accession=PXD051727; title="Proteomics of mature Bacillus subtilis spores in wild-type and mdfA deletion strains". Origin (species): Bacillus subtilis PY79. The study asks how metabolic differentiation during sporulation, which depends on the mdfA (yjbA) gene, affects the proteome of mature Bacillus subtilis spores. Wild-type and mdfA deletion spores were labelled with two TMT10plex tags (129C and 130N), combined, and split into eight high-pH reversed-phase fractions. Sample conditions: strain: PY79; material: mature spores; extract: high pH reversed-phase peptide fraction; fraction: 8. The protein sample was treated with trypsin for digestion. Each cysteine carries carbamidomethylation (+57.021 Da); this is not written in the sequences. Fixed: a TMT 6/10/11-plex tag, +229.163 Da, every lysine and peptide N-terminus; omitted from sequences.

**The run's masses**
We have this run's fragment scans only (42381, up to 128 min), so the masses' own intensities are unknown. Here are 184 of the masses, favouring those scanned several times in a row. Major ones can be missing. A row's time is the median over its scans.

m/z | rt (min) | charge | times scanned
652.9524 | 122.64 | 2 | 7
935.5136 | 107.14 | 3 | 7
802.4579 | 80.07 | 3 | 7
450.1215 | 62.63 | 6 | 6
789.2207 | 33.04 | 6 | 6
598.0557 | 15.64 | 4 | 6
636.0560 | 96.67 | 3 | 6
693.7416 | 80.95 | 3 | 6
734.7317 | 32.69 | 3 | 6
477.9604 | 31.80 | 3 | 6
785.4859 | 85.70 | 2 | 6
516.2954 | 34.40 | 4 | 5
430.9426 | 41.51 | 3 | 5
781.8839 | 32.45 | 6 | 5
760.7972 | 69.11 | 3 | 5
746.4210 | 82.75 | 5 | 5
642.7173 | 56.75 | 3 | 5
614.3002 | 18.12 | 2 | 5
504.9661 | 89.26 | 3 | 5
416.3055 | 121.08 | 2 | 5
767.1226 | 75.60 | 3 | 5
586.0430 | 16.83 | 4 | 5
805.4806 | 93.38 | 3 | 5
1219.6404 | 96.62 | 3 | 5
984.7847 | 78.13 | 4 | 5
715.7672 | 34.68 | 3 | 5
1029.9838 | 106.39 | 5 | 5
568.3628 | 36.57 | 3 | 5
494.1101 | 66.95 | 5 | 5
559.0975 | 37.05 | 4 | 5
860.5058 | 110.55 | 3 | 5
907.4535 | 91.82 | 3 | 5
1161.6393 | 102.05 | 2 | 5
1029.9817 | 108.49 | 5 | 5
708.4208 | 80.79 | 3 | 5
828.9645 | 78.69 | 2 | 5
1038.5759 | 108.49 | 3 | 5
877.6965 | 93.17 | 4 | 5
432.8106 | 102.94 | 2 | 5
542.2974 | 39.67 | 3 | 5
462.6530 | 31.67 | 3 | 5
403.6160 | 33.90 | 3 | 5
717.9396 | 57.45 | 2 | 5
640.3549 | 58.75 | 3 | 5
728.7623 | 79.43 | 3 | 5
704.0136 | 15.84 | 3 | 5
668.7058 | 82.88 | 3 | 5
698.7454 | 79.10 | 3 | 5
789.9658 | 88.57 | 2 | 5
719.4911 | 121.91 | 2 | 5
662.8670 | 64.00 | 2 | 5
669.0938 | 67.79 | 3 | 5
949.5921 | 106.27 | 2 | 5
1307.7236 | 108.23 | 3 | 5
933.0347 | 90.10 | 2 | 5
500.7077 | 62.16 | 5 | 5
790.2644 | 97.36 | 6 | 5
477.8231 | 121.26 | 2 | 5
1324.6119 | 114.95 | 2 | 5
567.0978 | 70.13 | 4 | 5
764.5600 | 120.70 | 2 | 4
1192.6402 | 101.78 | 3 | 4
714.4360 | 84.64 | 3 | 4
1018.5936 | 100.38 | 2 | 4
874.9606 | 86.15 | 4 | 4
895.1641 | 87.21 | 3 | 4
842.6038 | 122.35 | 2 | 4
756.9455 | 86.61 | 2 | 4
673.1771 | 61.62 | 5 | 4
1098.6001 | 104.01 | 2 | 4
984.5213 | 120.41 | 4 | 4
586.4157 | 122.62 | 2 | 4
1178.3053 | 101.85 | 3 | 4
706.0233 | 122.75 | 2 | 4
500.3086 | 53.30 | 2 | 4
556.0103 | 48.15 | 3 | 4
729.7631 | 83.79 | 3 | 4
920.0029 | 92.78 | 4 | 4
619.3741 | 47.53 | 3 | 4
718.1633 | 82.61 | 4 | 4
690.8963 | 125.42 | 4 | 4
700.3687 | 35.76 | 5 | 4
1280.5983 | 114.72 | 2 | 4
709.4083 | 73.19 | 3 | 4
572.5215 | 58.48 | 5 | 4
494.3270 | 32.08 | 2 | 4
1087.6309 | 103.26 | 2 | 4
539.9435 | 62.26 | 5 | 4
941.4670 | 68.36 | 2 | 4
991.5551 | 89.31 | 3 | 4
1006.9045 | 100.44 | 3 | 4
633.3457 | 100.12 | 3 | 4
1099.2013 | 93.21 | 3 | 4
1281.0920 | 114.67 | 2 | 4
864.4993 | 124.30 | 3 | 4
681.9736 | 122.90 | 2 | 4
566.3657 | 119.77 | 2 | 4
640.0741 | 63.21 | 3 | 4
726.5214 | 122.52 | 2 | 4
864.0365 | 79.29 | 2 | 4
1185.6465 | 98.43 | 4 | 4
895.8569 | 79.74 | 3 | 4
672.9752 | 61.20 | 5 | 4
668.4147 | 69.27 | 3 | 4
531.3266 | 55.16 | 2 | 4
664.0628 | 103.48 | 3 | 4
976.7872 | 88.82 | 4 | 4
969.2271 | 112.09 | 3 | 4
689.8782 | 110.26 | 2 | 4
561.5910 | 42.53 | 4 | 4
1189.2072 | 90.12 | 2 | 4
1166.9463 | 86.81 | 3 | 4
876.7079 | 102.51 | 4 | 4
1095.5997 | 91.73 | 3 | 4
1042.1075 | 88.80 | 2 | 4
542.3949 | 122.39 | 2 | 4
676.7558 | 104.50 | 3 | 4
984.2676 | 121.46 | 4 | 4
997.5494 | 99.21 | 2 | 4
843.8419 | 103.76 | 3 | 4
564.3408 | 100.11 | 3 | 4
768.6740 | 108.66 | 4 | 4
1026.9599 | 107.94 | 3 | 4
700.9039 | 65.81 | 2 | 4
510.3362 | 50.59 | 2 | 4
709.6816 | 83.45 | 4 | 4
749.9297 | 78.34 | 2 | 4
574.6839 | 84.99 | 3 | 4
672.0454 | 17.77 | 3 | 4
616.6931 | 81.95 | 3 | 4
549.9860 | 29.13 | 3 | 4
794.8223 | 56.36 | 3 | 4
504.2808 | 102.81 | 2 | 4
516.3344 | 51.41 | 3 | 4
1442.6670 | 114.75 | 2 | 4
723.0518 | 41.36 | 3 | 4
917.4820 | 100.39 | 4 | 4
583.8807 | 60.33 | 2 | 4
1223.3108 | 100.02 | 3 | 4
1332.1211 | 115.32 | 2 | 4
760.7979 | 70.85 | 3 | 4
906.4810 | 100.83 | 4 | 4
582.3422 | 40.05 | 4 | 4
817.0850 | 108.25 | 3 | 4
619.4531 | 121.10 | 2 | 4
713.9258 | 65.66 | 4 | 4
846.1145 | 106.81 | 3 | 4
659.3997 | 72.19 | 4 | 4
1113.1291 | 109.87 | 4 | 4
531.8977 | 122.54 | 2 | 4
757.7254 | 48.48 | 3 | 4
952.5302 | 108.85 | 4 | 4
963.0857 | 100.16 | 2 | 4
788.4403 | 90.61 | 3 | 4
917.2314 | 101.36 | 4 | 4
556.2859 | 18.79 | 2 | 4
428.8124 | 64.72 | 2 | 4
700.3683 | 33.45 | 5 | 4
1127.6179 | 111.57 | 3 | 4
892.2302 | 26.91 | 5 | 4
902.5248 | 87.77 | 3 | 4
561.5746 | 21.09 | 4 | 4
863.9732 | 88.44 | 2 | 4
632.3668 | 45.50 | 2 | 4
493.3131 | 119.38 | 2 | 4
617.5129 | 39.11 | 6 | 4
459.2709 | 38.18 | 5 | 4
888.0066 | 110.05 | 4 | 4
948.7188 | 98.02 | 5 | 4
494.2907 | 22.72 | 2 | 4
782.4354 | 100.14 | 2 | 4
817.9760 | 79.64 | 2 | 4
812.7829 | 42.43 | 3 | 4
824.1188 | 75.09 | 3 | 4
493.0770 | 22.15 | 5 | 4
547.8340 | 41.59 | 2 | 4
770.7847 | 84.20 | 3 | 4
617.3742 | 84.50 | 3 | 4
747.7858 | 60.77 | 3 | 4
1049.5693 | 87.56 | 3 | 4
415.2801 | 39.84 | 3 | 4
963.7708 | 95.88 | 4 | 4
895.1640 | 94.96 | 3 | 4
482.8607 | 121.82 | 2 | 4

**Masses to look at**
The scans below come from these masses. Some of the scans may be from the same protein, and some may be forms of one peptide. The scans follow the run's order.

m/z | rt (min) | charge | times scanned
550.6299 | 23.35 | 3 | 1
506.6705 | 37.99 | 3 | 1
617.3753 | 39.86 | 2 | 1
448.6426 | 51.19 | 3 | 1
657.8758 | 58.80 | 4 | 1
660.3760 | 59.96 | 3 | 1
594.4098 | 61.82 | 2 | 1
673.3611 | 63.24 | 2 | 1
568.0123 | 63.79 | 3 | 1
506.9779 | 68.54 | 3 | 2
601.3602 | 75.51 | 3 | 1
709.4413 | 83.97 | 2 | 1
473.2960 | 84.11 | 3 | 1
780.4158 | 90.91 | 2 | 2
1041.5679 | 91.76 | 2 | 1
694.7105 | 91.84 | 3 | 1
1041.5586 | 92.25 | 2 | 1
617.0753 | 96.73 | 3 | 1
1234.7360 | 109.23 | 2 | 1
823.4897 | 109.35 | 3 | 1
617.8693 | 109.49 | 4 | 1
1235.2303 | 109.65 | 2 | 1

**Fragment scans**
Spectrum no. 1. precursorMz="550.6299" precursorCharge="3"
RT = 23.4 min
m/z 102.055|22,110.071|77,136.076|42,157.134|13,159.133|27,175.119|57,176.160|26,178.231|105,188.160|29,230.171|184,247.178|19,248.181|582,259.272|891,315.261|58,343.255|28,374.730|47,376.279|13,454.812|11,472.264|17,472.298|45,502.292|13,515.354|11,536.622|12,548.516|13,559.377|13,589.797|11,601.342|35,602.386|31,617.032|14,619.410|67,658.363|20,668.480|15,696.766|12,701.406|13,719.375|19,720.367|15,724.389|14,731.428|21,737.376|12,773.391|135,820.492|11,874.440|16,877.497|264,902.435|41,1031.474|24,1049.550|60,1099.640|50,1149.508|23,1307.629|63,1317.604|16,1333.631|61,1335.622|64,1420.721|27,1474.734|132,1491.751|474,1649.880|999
What each peak is: 175.119 y1+, 619.410 y3+, 374.730 y4++, 877.497 y5+, 1049.550 y7+, 589.797 y8++, 1307.629 y9+, 343.255 b1+, 472.298 b2+, 601.342 b3+, 658.363 b4+, 773.391 b5+, 902.435 b6+, 1031.474 b7+, 515.354 y2-NH3+, 602.386 y3-NH3+, 731.428 y4-NH3+, 315.261 a1+, 874.440 a6+, 1649.880 p+, 102.055 imm E, 230.171 tag ion
Candidate: IEEGDEESKR
Match confidence: 0.99
Source protein: RNA polymerase sigma factor SigA (sigA, P06224)

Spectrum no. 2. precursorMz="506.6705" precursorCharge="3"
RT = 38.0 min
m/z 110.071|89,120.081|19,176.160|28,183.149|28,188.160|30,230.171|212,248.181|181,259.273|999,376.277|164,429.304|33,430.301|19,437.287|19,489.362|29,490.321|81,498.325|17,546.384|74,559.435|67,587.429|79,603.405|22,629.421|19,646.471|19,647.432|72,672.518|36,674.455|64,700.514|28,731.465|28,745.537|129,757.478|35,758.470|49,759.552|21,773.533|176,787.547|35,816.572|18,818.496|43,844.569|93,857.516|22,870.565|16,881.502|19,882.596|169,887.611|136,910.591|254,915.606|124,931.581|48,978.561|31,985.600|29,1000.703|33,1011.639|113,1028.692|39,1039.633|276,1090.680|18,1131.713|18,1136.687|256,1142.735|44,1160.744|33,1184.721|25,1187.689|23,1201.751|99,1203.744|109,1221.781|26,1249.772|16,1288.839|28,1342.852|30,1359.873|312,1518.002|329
What each peak is: 376.277 y1+, 490.321 y2+, 603.405 y3+, 731.465 y5+, 818.496 y6+, 931.581 y7+, 587.429 b1+, 700.514 b2+, 787.547 b3+, 844.569 b4+, 915.606 b5+, 1028.692 b6+, 1142.735 b7+, 559.435 a1+, 672.518 a2+, 759.552 a3+, 816.572 a4+, 887.611 a5+, 1518.002 p+, 230.171 tag ion
Candidate: KLSGAINK
Match confidence: 0.99
Source protein: Protein RecA (recA, P16971)
Probable second peptide in the scan: KSVHEPLQTGIK, 4+, precursor 506.82. Ions: 489.362 y2+, 546.384 y3+, 647.432 y4+, 773.533 b3+, 910.591 b4+, 1039.633 b5+, 1136.687 b6+, 1249.772 b7+

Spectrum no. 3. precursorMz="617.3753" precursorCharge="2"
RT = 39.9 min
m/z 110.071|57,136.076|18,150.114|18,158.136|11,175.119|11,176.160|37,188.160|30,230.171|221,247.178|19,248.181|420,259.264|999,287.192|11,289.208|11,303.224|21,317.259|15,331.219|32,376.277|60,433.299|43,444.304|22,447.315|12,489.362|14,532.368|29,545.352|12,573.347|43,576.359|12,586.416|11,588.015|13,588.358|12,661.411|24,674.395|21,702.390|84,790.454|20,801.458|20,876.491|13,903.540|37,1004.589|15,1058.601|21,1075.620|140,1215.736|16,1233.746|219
What each peak is: 376.277 y1+, 433.299 y2+, 532.368 y3+, 661.411 y4+, 790.454 y5+, 903.540 y6+, 331.219 b1+, 444.304 b2+, 573.347 b3+, 702.390 b4+, 801.458 b5+, 303.224 a1+, 545.352 a3+, 674.395 a4+, 1233.746 p+, 230.171 tag ion
Candidate: TLEEVGK
Match confidence: 0.99
Source protein: RNA polymerase sigma factor SigA (sigA, P06224)

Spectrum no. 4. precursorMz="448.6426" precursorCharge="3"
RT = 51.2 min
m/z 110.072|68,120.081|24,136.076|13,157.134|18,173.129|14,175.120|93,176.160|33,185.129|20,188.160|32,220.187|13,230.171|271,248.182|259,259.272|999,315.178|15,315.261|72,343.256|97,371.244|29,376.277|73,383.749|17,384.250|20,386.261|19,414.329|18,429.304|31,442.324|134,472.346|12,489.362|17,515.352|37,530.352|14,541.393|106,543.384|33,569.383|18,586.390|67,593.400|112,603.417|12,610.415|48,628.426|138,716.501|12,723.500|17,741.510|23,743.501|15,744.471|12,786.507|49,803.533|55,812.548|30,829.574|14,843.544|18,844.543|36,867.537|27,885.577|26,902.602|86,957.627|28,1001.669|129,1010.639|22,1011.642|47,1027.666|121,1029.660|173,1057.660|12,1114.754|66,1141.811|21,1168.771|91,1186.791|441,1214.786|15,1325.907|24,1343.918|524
What each peak is: 175.120 y1+, 603.417 y3+, 716.501 y4+, 803.533 y5+, 902.602 y6+, 1001.669 y7+, 343.256 b1+, 442.324 b2+, 541.393 b3+, 628.426 b4+, 741.510 b5+, 812.548 b6+, 515.352 y2-NH3+, 586.390 y3-NH3+, 786.507 y5-NH3+, 885.577 y6-NH3+, 610.415 b4-H2O+, 723.500 b5-H2O+, 315.261 a1+, 414.329 a2+, 1343.918 p+, 230.171 tag ion
Candidate: LVVSIAKR
Match confidence: 0.99
Source protein: RNA polymerase sigma factor SigA (sigA, P06224)

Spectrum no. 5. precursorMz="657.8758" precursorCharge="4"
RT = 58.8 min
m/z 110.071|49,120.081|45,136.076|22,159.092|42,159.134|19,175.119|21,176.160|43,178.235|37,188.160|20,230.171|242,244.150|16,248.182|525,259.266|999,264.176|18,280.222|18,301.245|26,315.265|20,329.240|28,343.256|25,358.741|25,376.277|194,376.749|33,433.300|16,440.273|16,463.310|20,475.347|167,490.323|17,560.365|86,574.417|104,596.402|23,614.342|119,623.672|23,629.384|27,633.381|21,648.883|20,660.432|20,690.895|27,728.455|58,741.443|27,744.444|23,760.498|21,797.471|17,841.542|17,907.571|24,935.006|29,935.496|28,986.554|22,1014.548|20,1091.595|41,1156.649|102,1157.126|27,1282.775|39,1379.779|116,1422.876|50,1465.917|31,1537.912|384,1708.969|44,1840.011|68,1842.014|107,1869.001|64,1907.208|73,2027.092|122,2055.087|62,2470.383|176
What each peak is: 376.277 y1+, 475.347 y2+, 574.417 y3+, 760.498 y4+, 1091.595 y7+, 358.741 b2++, 440.273 b3++, 1422.876 b5+, 1537.912 b6+, 1708.969 b8+, 1869.001 b9+, 935.006 b9++, 623.672 b9+++, 2055.087 b10+, 2027.092 a10+, 136.076 imm Y, 159.092 imm W, 230.171 tag ion
Candidate: KEYWKDGNCWVVK
Match confidence: 0.99
Source protein: Spore coat protein G (cotG, P39801)

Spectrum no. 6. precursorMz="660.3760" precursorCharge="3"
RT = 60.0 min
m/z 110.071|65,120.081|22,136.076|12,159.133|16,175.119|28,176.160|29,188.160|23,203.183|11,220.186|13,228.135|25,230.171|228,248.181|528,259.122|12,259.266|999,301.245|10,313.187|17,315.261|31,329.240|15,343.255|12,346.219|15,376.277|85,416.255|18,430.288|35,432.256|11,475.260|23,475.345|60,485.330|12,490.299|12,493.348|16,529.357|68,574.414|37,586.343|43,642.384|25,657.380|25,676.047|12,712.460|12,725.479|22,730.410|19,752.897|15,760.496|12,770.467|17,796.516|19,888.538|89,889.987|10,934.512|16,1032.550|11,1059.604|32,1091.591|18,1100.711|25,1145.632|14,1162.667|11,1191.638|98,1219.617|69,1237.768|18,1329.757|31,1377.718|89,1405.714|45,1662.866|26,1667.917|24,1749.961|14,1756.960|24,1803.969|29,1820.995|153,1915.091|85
Against scan 5, the neutral mass is about 649.37 Da lighter. Recurring here: scan 5's y1+, y2+, y3+, y4+ and y7+. Moved by the same mass: that scan's b6+ to 888.538 (b3+ here), b8+ to 1059.604 (b5+ here), b10+ to 1405.714 (b7+ here).
What each peak is: 376.277 y1+, 475.345 y2+, 574.414 y3+, 760.496 y4+, 1091.591 y7+, 416.255 b1+, 888.538 b3+, 1059.604 b5+, 1405.714 b7+, 752.897 b8++, 1377.718 a7+, 230.171 tag ion
Candidate: WKDGNCWVVK
Match confidence: 0.90
Source protein: Spore coat protein G (cotG, P39801)

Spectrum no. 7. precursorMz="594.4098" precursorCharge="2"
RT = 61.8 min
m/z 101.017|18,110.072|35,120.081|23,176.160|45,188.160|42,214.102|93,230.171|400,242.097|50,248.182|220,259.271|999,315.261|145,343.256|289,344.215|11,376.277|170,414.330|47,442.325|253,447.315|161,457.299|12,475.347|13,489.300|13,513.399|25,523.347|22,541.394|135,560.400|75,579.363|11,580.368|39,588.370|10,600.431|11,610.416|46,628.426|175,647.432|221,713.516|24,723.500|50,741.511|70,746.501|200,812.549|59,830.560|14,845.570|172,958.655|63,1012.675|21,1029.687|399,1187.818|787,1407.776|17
Against scan 4, the neutral mass is about 156.10 Da lighter. Recurring here: that scan's b1+, b2+, b3+, b4+, b5+ and b6+. Moved by the same mass: that scan's y3+ to 447.315 (y2+ here), y4+ to 560.400 (y3+ here), y5+ to 647.432 (y4+ here), y6+ to 746.501 (y5+ here), y7+ to 845.570 (y6+ here).
What each peak is: 376.277 y1+, 447.315 y2+, 560.400 y3+, 647.432 y4+, 746.501 y5+, 845.570 y6+, 343.256 b1+, 442.325 b2+, 541.394 b3+, 628.426 b4+, 741.511 b5+, 812.549 b6+, 610.416 b4-H2O+, 723.500 b5-H2O+, 315.261 a1+, 414.330 a2+, 513.399 a3+, 600.431 a4+, 713.516 a5+, 1187.818 p+, 230.171 tag ion
Candidate: LVVSIAK
Match confidence: 0.99
Source protein: RNA polymerase sigma factor SigA (sigA, P06224)

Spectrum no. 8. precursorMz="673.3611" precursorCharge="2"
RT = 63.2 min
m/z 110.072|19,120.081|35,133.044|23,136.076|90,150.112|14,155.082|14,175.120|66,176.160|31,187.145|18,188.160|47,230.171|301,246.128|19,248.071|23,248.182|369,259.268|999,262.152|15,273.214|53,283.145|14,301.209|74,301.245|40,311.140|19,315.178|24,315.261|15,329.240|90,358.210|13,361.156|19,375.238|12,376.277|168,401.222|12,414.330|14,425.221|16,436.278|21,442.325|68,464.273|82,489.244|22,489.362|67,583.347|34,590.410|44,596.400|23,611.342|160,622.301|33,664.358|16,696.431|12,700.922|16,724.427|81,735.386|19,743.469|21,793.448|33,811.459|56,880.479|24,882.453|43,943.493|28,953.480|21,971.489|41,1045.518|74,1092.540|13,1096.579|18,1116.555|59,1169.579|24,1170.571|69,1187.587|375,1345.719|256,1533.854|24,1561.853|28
What each peak is: 175.120 y1+, 262.152 y2+, 375.238 y3+, 622.301 y5+, 735.386 y6+, 882.453 y7+, 1045.518 y8+, 301.209 b1+, 464.273 b2+, 611.342 b3+, 724.427 b4+, 811.459 b5+, 971.489 b6+, 358.210 y3-NH3+, 793.448 b5-H2O+, 953.480 b6-H2O+, 273.214 a1+, 436.278 a2+, 583.347 a3+, 696.431 a4+, 943.493 a6+, 664.358 p-H2O++, 1345.719 p+, 361.156 int ISC, 120.081 imm F, 133.044 imm C(cam), 136.076 imm Y, 230.171 tag ion
Candidate: AYFISCLSR
Match confidence: 0.99
Source protein: Negative transcriptional regulator PadR (padR, P94443)

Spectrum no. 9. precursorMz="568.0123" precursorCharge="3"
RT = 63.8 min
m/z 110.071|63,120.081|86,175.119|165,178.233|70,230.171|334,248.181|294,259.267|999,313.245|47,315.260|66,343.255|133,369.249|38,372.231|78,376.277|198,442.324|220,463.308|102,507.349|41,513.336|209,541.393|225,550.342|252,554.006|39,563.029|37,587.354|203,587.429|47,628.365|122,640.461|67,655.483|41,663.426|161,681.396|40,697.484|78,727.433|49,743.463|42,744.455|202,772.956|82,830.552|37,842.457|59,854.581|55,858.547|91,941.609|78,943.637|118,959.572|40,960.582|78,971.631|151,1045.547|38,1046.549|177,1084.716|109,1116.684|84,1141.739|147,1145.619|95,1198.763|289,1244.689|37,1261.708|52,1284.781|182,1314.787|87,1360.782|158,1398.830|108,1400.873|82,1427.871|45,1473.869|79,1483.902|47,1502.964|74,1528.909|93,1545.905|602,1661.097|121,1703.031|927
What each peak is: 175.119 y1+, 587.354 y5+, 372.231 y6++, 343.255 b1+, 442.324 b2+, 541.393 b3+, 640.461 b4+, 697.484 b5+, 959.572 b7+, 1045.547 y9-NH3+, 315.260 a1+, 120.081 imm F, 230.171 tag ion
Candidate: IVVVGFDRPTITR
Match confidence: 0.99
Source protein: Uncharacterized metal-dependent hydrolase YabD (yabD, P37545)

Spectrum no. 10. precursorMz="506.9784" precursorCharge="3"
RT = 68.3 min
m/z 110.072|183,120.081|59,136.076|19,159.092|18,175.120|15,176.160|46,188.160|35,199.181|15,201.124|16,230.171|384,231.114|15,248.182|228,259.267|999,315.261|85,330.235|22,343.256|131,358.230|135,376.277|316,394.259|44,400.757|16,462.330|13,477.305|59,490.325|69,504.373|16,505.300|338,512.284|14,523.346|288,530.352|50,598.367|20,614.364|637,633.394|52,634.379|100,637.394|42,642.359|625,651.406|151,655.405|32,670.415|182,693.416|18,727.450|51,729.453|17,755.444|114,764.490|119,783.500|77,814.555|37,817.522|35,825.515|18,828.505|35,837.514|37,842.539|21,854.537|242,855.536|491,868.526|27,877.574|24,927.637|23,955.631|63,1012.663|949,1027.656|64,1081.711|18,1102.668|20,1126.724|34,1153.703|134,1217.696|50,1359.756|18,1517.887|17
What each peak is: 376.277 y1+, 523.346 y2+, 651.406 y3+, 764.490 y4+, 877.574 y5+, 358.230 b1+, 505.300 b2+, 642.359 b3+, 755.444 b4+, 868.526 b5+, 633.394 y3-H2O+, 634.379 y3-NH3+, 330.235 a1+, 477.305 a2+, 614.364 a3+, 727.450 a4+, 110.072 imm H, 120.081 imm F, 230.171 tag ion
Candidate: QFHLLQFK
Match confidence: 0.99
Source protein: Ribosome maturation factor RimM (rimM, O31740)

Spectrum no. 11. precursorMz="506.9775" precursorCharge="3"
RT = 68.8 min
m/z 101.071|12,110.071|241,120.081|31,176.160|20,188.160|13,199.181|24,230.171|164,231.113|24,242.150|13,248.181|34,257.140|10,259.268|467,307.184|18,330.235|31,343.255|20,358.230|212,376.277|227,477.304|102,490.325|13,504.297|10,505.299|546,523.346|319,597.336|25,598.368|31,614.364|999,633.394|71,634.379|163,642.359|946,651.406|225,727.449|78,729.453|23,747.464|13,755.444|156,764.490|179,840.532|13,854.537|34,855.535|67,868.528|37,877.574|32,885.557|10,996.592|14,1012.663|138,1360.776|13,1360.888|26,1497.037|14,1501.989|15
Same precursor as scan 10. Recurring here: scan 10's b3+, b4+, b5+, y1+, y2+, y3+, y4+ and y5+.
What each peak is: 376.277 y1+, 523.346 y2+, 651.406 y3+, 764.490 y4+, 877.574 y5+, 358.230 b1+, 505.299 b2+, 642.359 b3+, 755.444 b4+, 868.528 b5+, 996.592 b6+, 633.394 y3-H2O+, 634.379 y3-NH3+, 747.464 y4-NH3+, 330.235 a1+, 477.304 a2+, 614.364 a3+, 727.449 a4+, 840.532 a5+, 242.150 int LQ, 101.071 imm Q, 110.071 imm H, 120.081 imm F, 230.171 tag ion
Candidate: QFHLLQFK
Match confidence: 0.99
Source protein: Ribosome maturation factor RimM (rimM, O31740)

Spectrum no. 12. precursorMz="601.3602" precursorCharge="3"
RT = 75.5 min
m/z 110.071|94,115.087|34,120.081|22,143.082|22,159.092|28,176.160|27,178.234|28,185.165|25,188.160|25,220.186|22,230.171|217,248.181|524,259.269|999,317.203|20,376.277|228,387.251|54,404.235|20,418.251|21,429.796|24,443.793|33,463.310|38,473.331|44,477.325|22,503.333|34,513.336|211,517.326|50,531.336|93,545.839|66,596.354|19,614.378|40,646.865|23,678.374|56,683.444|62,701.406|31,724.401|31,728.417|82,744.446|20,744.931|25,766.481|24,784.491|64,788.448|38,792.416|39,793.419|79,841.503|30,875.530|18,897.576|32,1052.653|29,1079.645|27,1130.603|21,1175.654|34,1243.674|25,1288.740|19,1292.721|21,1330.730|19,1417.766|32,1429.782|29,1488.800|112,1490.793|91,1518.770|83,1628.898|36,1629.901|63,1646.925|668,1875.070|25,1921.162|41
What each peak is: 376.277 y1+, 513.336 y2+, 683.444 y4+, 784.491 y5+, 897.576 y6+, 317.203 b1+, 418.251 b2+, 531.336 b3+, 678.374 b4+, 792.416 b5+, 766.481 y5-H2O+, 614.378 b4-CH4SO+, 728.417 b5-CH4SO+, 841.503 b6-CH4SO+, 110.071 imm H, 230.171 tag ion
Candidate: STLM[Oxidation]NILTGLHK
Match confidence: 0.99
Source protein: Ribose import ATP-binding protein RbsA (rbsA, P36947)

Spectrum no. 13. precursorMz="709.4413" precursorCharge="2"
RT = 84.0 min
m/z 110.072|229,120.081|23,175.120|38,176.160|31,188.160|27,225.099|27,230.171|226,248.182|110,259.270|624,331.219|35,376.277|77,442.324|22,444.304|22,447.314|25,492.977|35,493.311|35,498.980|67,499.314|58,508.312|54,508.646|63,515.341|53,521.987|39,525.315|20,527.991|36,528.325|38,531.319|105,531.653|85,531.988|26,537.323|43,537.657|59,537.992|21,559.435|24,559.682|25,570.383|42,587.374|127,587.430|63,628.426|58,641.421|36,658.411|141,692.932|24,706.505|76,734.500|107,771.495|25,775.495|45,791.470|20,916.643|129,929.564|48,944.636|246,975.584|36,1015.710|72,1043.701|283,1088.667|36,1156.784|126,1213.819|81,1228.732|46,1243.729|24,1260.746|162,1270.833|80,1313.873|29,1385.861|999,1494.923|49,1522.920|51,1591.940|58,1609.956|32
What each peak is: 175.120 y1+, 331.219 b1+, 444.304 b2+, 515.341 b3+, 628.426 b4+, 775.495 b5+, 120.081 imm F, 230.171 tag ion
Candidate: TIAIFINQIR
Match confidence: 0.90
Source protein: Protein RecA (recA, P16971)

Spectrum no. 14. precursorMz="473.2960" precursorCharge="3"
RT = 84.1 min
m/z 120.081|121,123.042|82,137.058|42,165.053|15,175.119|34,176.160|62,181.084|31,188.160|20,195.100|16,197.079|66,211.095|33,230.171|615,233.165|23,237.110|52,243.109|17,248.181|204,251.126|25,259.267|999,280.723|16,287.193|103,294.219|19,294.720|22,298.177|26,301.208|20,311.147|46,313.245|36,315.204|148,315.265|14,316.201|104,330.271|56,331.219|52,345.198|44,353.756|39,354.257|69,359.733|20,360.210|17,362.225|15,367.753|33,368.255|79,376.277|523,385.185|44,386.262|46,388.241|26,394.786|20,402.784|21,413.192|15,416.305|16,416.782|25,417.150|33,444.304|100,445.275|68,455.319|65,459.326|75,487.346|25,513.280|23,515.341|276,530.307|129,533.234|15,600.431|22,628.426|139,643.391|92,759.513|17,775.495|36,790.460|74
Same neutral mass as scan 13, at another charge and at about the same time. Shared peaks include that scan's b1+, b2+, b3+, b4+, b5+ and y1+.
What each peak is: 175.119 y1+, 530.307 y4+, 643.391 y5+, 790.460 y6+, 331.219 b1+, 444.304 b2+, 515.341 b3+, 628.426 b4+, 775.495 b5+, 513.280 y4-NH3+, 416.305 a2+, 487.346 a3+, 600.431 a4+, 120.081 imm F, 230.171 tag ion
Candidate: TIAIFINQIR
Match confidence: 0.99
Source protein: Protein RecA (recA, P16971)

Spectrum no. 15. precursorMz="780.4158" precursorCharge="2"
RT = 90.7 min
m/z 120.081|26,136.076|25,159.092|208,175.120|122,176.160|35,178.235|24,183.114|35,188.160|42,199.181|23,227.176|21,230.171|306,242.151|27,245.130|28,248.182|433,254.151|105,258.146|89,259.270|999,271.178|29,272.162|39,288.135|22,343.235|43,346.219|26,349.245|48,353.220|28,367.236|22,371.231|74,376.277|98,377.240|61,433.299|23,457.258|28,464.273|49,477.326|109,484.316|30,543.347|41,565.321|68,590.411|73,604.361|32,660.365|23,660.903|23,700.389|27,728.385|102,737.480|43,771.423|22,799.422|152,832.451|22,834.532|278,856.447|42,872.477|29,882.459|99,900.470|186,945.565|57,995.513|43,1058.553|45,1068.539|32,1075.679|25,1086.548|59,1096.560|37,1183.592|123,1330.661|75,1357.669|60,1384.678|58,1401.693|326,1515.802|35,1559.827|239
What each peak is: 175.120 y1+, 660.365 y4+, 832.451 y6+, 995.513 y7+, 1096.560 y8+, 1183.592 y9+, 377.240 b1+, 464.273 b2+, 565.321 b3+, 728.385 b4+, 799.422 b5+, 900.470 b6+, 1086.548 b7+, 271.178 y2-NH3+, 457.258 y3-NH3+, 882.459 b6-H2O+, 1068.539 b7-H2O+, 349.245 a1+, 700.389 a4+, 771.423 a5+, 872.477 a6+, 1058.553 a7+, 1559.827 p+, 120.081 imm F, 136.076 imm Y, 159.092 imm W, 230.171 tag ion
Candidate: FSTYATWWIR
Match confidence: 0.99
Source protein: RNA polymerase sigma factor SigA (sigA, P06224)

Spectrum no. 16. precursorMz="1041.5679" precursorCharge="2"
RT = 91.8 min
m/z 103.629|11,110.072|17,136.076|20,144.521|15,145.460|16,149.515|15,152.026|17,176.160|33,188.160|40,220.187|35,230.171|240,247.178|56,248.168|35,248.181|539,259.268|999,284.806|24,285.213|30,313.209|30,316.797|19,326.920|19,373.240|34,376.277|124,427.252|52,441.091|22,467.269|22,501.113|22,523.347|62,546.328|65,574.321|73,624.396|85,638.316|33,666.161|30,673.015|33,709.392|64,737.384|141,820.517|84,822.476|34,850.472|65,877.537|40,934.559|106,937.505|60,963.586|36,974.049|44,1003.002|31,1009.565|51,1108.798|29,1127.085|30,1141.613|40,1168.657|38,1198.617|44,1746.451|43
What each peak is: 376.277 y1+, 523.347 y2+, 624.396 y3+, 820.517 y5+, 877.537 y6+, 934.559 y7+, 1168.657 y9+, 638.316 b3+, 427.252 b2-CH4SO+, 574.321 b3-CH4SO+, 737.384 b4-CH4SO+, 850.472 b5-CH4SO+, 937.505 b6-CH4SO+, 1198.617 b9-CH4SO+, 1009.565 p-CH4SO++, 136.076 imm Y, 230.171 tag ion
Candidate: M[Oxidation]NFYLSFGGPVTFK
Match confidence: 0.90
Source protein: Uncharacterized metal-dependent hydrolase YabD (yabD, P37545)

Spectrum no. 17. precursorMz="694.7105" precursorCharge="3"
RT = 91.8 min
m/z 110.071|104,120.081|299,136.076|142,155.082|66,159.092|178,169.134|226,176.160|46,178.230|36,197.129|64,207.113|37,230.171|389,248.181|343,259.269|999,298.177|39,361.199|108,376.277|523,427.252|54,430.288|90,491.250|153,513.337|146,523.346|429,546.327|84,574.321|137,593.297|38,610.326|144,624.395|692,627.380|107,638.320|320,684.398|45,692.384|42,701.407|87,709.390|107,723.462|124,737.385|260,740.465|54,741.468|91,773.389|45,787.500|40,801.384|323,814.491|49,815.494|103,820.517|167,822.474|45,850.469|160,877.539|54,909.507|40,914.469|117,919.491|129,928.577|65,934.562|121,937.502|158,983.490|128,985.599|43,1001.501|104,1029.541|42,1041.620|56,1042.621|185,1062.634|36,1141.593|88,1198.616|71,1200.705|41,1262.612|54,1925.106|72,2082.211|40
Same neutral mass as scan 16, at another charge and at about the same time. Shared peaks include scan 16's b3+, y1+, y2+, y3+, y5+, y6+ and y7+.
What each peak is: 376.277 y1+, 523.346 y2+, 624.395 y3+, 723.462 y4+, 820.517 y5+, 877.539 y6+, 934.562 y7+, 491.250 b2+, 638.320 b3+, 801.384 b4+, 914.469 b5+, 1001.501 b6+, 1262.612 b9+, 427.252 b2-CH4SO+, 574.321 b3-CH4SO+, 737.385 b4-CH4SO+, 850.469 b5-CH4SO+, 937.502 b6-CH4SO+, 983.490 b6-H2O+, 1141.593 b8-CH4SO+, 1198.616 b9-CH4SO+, 610.326 a3+, 773.389 a4+, 155.082 int GP, 169.134 int PV-CO, 197.129 int PV, 298.177 int PVT, 120.081 imm F, 136.076 imm Y, 230.171 tag ion
Candidate: M[Oxidation]NFYLSFGGPVTFK
Match confidence: 0.99
Source protein: Uncharacterized metal-dependent hydrolase YabD (yabD, P37545)

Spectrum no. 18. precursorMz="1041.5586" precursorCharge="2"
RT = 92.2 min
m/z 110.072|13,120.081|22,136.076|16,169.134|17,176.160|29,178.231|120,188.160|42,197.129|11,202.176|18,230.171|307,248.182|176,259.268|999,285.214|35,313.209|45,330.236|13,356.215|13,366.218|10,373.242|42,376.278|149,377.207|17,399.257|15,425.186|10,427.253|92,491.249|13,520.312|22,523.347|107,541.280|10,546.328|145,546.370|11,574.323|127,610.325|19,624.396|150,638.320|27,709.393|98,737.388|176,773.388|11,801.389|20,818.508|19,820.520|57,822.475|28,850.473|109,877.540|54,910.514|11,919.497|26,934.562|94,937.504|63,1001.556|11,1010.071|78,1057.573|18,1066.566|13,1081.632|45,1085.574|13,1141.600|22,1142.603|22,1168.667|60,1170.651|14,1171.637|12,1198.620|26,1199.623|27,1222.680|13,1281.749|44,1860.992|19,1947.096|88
The same neutral mass as scan 17, at another charge and at about the same time. Shared peaks include that scan's b3+, b4+, y1+, y2+, y3+, y5+, y6+ and y7+.
What each peak is: 376.278 y1+, 523.347 y2+, 624.396 y3+, 820.520 y5+, 877.540 y6+, 934.562 y7+, 1081.632 y8+, 1168.667 y9+, 1281.749 y10+, 377.207 b1+, 491.249 b2+, 638.320 b3+, 801.389 b4+, 427.253 b2-CH4SO+, 574.323 b3-CH4SO+, 737.388 b4-CH4SO+, 850.473 b5-CH4SO+, 937.504 b6-CH4SO+, 1141.600 b8-CH4SO+, 1198.620 b9-CH4SO+, 610.325 a3+, 773.388 a4+, 425.186 int NFY, 120.081 imm F, 136.076 imm Y, 230.171 tag ion, 1142.603 b8-CH4SO+ 13C, 1199.623 b9-CH4SO+ 13C
Candidate: M[Oxidation]NFYLSFGGPVTFK
Match confidence: 0.99
Source protein: Uncharacterized metal-dependent hydrolase YabD (yabD, P37545)

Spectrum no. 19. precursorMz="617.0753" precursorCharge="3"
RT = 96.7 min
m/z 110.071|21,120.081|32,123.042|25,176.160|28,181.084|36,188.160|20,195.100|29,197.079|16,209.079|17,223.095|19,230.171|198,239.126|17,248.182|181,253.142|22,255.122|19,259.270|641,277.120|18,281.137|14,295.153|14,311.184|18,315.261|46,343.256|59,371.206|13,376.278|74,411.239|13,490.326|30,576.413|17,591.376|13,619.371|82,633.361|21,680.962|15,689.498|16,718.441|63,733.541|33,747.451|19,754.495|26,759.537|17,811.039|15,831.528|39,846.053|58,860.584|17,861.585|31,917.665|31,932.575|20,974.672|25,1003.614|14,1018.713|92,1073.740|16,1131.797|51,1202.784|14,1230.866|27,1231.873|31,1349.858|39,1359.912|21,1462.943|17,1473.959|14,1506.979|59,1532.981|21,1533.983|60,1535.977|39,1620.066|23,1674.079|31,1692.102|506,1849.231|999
What each peak is: 376.278 y1+, 733.541 y2+, 917.665 y4+, 1018.713 y5+, 1131.797 y6+, 1230.866 y7+, 1359.912 y8+, 1506.979 y9+, 343.256 b1+, 490.326 b2+, 619.371 b3+, 718.441 b4+, 831.528 b5+, 932.575 b6+, 1003.614 b7+, 1473.959 b9+, 315.261 a1+, 591.376 a3+, 1849.231 p+, 120.081 imm F, 230.171 tag ion, 1231.873 y7+ 13C
Candidate: LFEVITALKK
Match confidence: 0.99
Source protein: Ribose import ATP-binding protein RbsA (rbsA, P36947)

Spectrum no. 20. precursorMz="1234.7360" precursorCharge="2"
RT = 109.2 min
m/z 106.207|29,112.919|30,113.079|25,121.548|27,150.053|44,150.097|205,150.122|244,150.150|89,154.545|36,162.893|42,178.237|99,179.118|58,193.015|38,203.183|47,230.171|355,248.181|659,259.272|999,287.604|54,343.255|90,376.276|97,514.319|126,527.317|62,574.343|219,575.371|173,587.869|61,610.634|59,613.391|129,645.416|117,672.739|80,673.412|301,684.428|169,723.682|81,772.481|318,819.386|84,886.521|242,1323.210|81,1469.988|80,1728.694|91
What each peak is: 376.276 y1+, 575.371 y3+, 886.521 y6+, 343.255 b1+, 574.343 b4+, 673.412 b5+, 772.481 b6+, 645.416 a5+, 230.171 tag ion
Candidate: LSSGVVWSLPITLPVDAQK
Match confidence: 0.90
Source protein: Sulfate adenylyltransferase (sat, O34764)

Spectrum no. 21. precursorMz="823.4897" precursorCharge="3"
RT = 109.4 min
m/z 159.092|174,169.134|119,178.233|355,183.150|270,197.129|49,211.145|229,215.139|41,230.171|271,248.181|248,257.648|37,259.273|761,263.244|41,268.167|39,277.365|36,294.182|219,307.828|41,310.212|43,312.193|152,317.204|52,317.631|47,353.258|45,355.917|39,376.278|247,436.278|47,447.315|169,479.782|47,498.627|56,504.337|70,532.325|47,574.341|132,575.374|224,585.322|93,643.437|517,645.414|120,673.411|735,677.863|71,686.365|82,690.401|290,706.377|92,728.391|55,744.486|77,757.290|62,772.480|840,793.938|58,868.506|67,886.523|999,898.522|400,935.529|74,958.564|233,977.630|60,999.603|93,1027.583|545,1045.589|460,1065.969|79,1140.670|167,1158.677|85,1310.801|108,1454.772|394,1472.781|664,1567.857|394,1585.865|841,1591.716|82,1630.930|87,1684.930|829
Same neutral mass as scan 20, at another charge and at about the same time. Shared peaks include that scan's b4+, b5+, b6+, y1+, y3+ and y6+.
What each peak is: 376.278 y1+, 504.337 y2+, 575.374 y3+, 690.401 y4+, 886.523 y6+, 999.603 y7+, 1310.801 y10+, 574.341 b4+, 673.411 b5+, 772.480 b6+, 958.564 b7+, 1045.589 b8+, 1158.677 b9+, 868.506 y6-H2O+, 1027.583 b8-H2O+, 1140.670 b9-H2O+, 645.414 a5+, 744.486 a6+, 169.134 int PV-CO, 183.150 int LP-CO, 197.129 int PV, 211.145 int LP, 215.139 int IT, 294.182 int PIT-H2O, 310.212 int LPV, 312.193 int PIT, 159.092 imm W, 230.171 tag ion
Candidate: LSSGVVWSLPITLPVDAQK
Match confidence: 0.99
Source protein: Sulfate adenylyltransferase (sat, O34764)

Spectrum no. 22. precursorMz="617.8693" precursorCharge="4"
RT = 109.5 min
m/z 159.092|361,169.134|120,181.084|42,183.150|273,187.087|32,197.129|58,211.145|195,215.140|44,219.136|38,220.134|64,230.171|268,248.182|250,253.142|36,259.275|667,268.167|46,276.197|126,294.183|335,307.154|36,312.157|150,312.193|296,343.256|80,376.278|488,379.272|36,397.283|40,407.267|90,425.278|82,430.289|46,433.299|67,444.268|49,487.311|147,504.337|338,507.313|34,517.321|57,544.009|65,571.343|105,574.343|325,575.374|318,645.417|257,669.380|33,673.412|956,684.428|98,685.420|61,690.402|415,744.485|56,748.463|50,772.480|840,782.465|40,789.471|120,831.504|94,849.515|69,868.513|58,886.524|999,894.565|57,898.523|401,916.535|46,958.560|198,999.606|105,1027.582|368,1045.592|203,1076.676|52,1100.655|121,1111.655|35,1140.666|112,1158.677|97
The same neutral mass as scan 21, at another charge and at about the same time. Shared peaks include that scan's b8+, b9+, y1+, y2+, y3+, y4+, y6+ and y7+.
What each peak is: 376.278 y1+, 504.337 y2+, 575.374 y3+, 690.402 y4+, 789.471 y5+, 886.524 y6+, 999.606 y7+, 1100.655 y8+, 343.256 b1+, 430.289 b2+, 517.321 b3+, 574.343 b4+, 673.412 b5+, 772.480 b6+, 958.560 b7+, 1045.592 b8+, 1158.677 b9+, 487.311 y2-NH3+, 868.513 y6-H2O+, 1027.582 b8-H2O+, 1140.666 b9-H2O+, 645.417 a5+, 744.485 a6+, 169.134 int PV-CO, 183.150 int LP-CO, 197.129 int PV, 211.145 int LP, 215.140 int IT, 294.183 int PIT-H2O, 312.157 int PVD, 312.193 int PIT, 425.278 int LPIT, 159.092 imm W, 230.171 tag ion
Candidate: LSSGVVWSLPITLPVDAQK
Match confidence: 0.99
Source protein: Sulfate adenylyltransferase (sat, O34764)

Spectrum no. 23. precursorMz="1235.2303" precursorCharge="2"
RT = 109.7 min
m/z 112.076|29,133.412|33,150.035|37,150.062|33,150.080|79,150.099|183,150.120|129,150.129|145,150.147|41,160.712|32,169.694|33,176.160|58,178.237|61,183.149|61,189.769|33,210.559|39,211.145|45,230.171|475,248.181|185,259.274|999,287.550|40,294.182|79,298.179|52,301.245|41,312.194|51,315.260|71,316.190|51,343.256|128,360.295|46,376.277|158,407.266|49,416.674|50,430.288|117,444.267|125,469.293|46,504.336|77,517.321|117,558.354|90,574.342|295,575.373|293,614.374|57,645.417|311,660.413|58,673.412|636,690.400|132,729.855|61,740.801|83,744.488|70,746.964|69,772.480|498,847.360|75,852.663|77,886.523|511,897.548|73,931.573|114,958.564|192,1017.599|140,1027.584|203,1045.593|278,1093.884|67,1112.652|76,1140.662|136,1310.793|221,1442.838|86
What each peak is: 376.277 y1+, 504.336 y2+, 575.373 y3+, 690.400 y4+, 886.523 y6+, 1310.793 y10+, 343.256 b1+, 430.288 b2+, 517.321 b3+, 574.342 b4+, 673.412 b5+, 772.480 b6+, 958.564 b7+, 1045.593 b8+, 1027.584 b8-H2O+, 1140.662 b9-H2O+, 315.260 a1+, 645.417 a5+, 744.488 a6+, 1017.599 a8+, 183.149 int LP-CO, 211.145 int LP, 294.182 int PIT-H2O, 298.179 int SLP, 312.194 int PIT, 230.171 tag ion
Candidate: LSSGVVWSLPITLPVDAQK isolated at M+1
Match confidence: 0.99
Source protein: Sulfate adenylyltransferase (sat, O34764)

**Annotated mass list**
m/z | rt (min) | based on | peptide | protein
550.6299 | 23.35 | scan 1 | IEEGDEESKR | sigA
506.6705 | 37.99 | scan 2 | KLSGAINK | recA
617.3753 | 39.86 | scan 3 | TLEEVGK | sigA
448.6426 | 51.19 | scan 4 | LVVSIAKR | sigA
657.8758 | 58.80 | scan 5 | KEYWKDGNCWVVK | cotG
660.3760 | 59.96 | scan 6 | WKDGNCWVVK | cotG
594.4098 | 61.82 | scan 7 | LVVSIAK | sigA
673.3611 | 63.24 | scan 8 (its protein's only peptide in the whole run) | AYFISCLSR | padR (rests on one peptide)
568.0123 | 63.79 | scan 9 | IVVVGFDRPTITR | yabD
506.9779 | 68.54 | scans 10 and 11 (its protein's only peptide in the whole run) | QFHLLQFK | rimM (rests on one peptide)
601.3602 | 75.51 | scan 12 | STLM[Oxidation]NILTGLHK | rbsA
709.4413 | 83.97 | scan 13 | TIAIFINQIR | recA
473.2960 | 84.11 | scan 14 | TIAIFINQIR | recA
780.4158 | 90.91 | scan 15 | FSTYATWWIR | sigA
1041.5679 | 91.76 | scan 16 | M[Oxidation]NFYLSFGGPVTFK | yabD
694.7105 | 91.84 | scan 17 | M[Oxidation]NFYLSFGGPVTFK | yabD
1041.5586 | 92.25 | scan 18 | M[Oxidation]NFYLSFGGPVTFK | yabD
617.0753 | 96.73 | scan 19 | LFEVITALKK | rbsA
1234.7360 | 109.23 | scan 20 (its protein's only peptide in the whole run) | LSSGVVWSLPITLPVDAQK | sat (rests on one peptide)
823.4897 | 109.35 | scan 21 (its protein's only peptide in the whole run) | LSSGVVWSLPITLPVDAQK | sat (rests on one peptide)
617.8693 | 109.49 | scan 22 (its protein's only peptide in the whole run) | LSSGVVWSLPITLPVDAQK | sat (rests on one peptide)
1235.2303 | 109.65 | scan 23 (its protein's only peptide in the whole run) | LSSGVVWSLPITLPVDAQK isolated at M+1 | sat (rests on one peptide)

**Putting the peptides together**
- Scans 1, 3, 4, 7 and 15: 5 peptides of RNA polymerase sigma factor SigA (sigA, P06224). These scans cover residues 127-136, 145-152, 186-195 and 331-337 of its 371 residues.
- Scans 2, 13 and 14: 2 peptides of Protein RecA (recA, P16971). These scans cover residues 175-182 and 185-194 of its 348 residues.
- Scans 5 and 6: 2 peptides of Spore coat protein G (cotG, P39801). These scans cover residues 179-191 of its 195 residues.
- Scans 9, 16, 17 and 18: 2 peptides of Uncharacterized metal-dependent hydrolase YabD (yabD, P37545). These scans cover residues 33-45 and 168-181 of its 255 residues.
- Scans 12 and 19: 2 peptides of Ribose import ATP-binding protein RbsA (rbsA, P36947). These scans cover residues 42-53 and 178-187 of its 493 residues.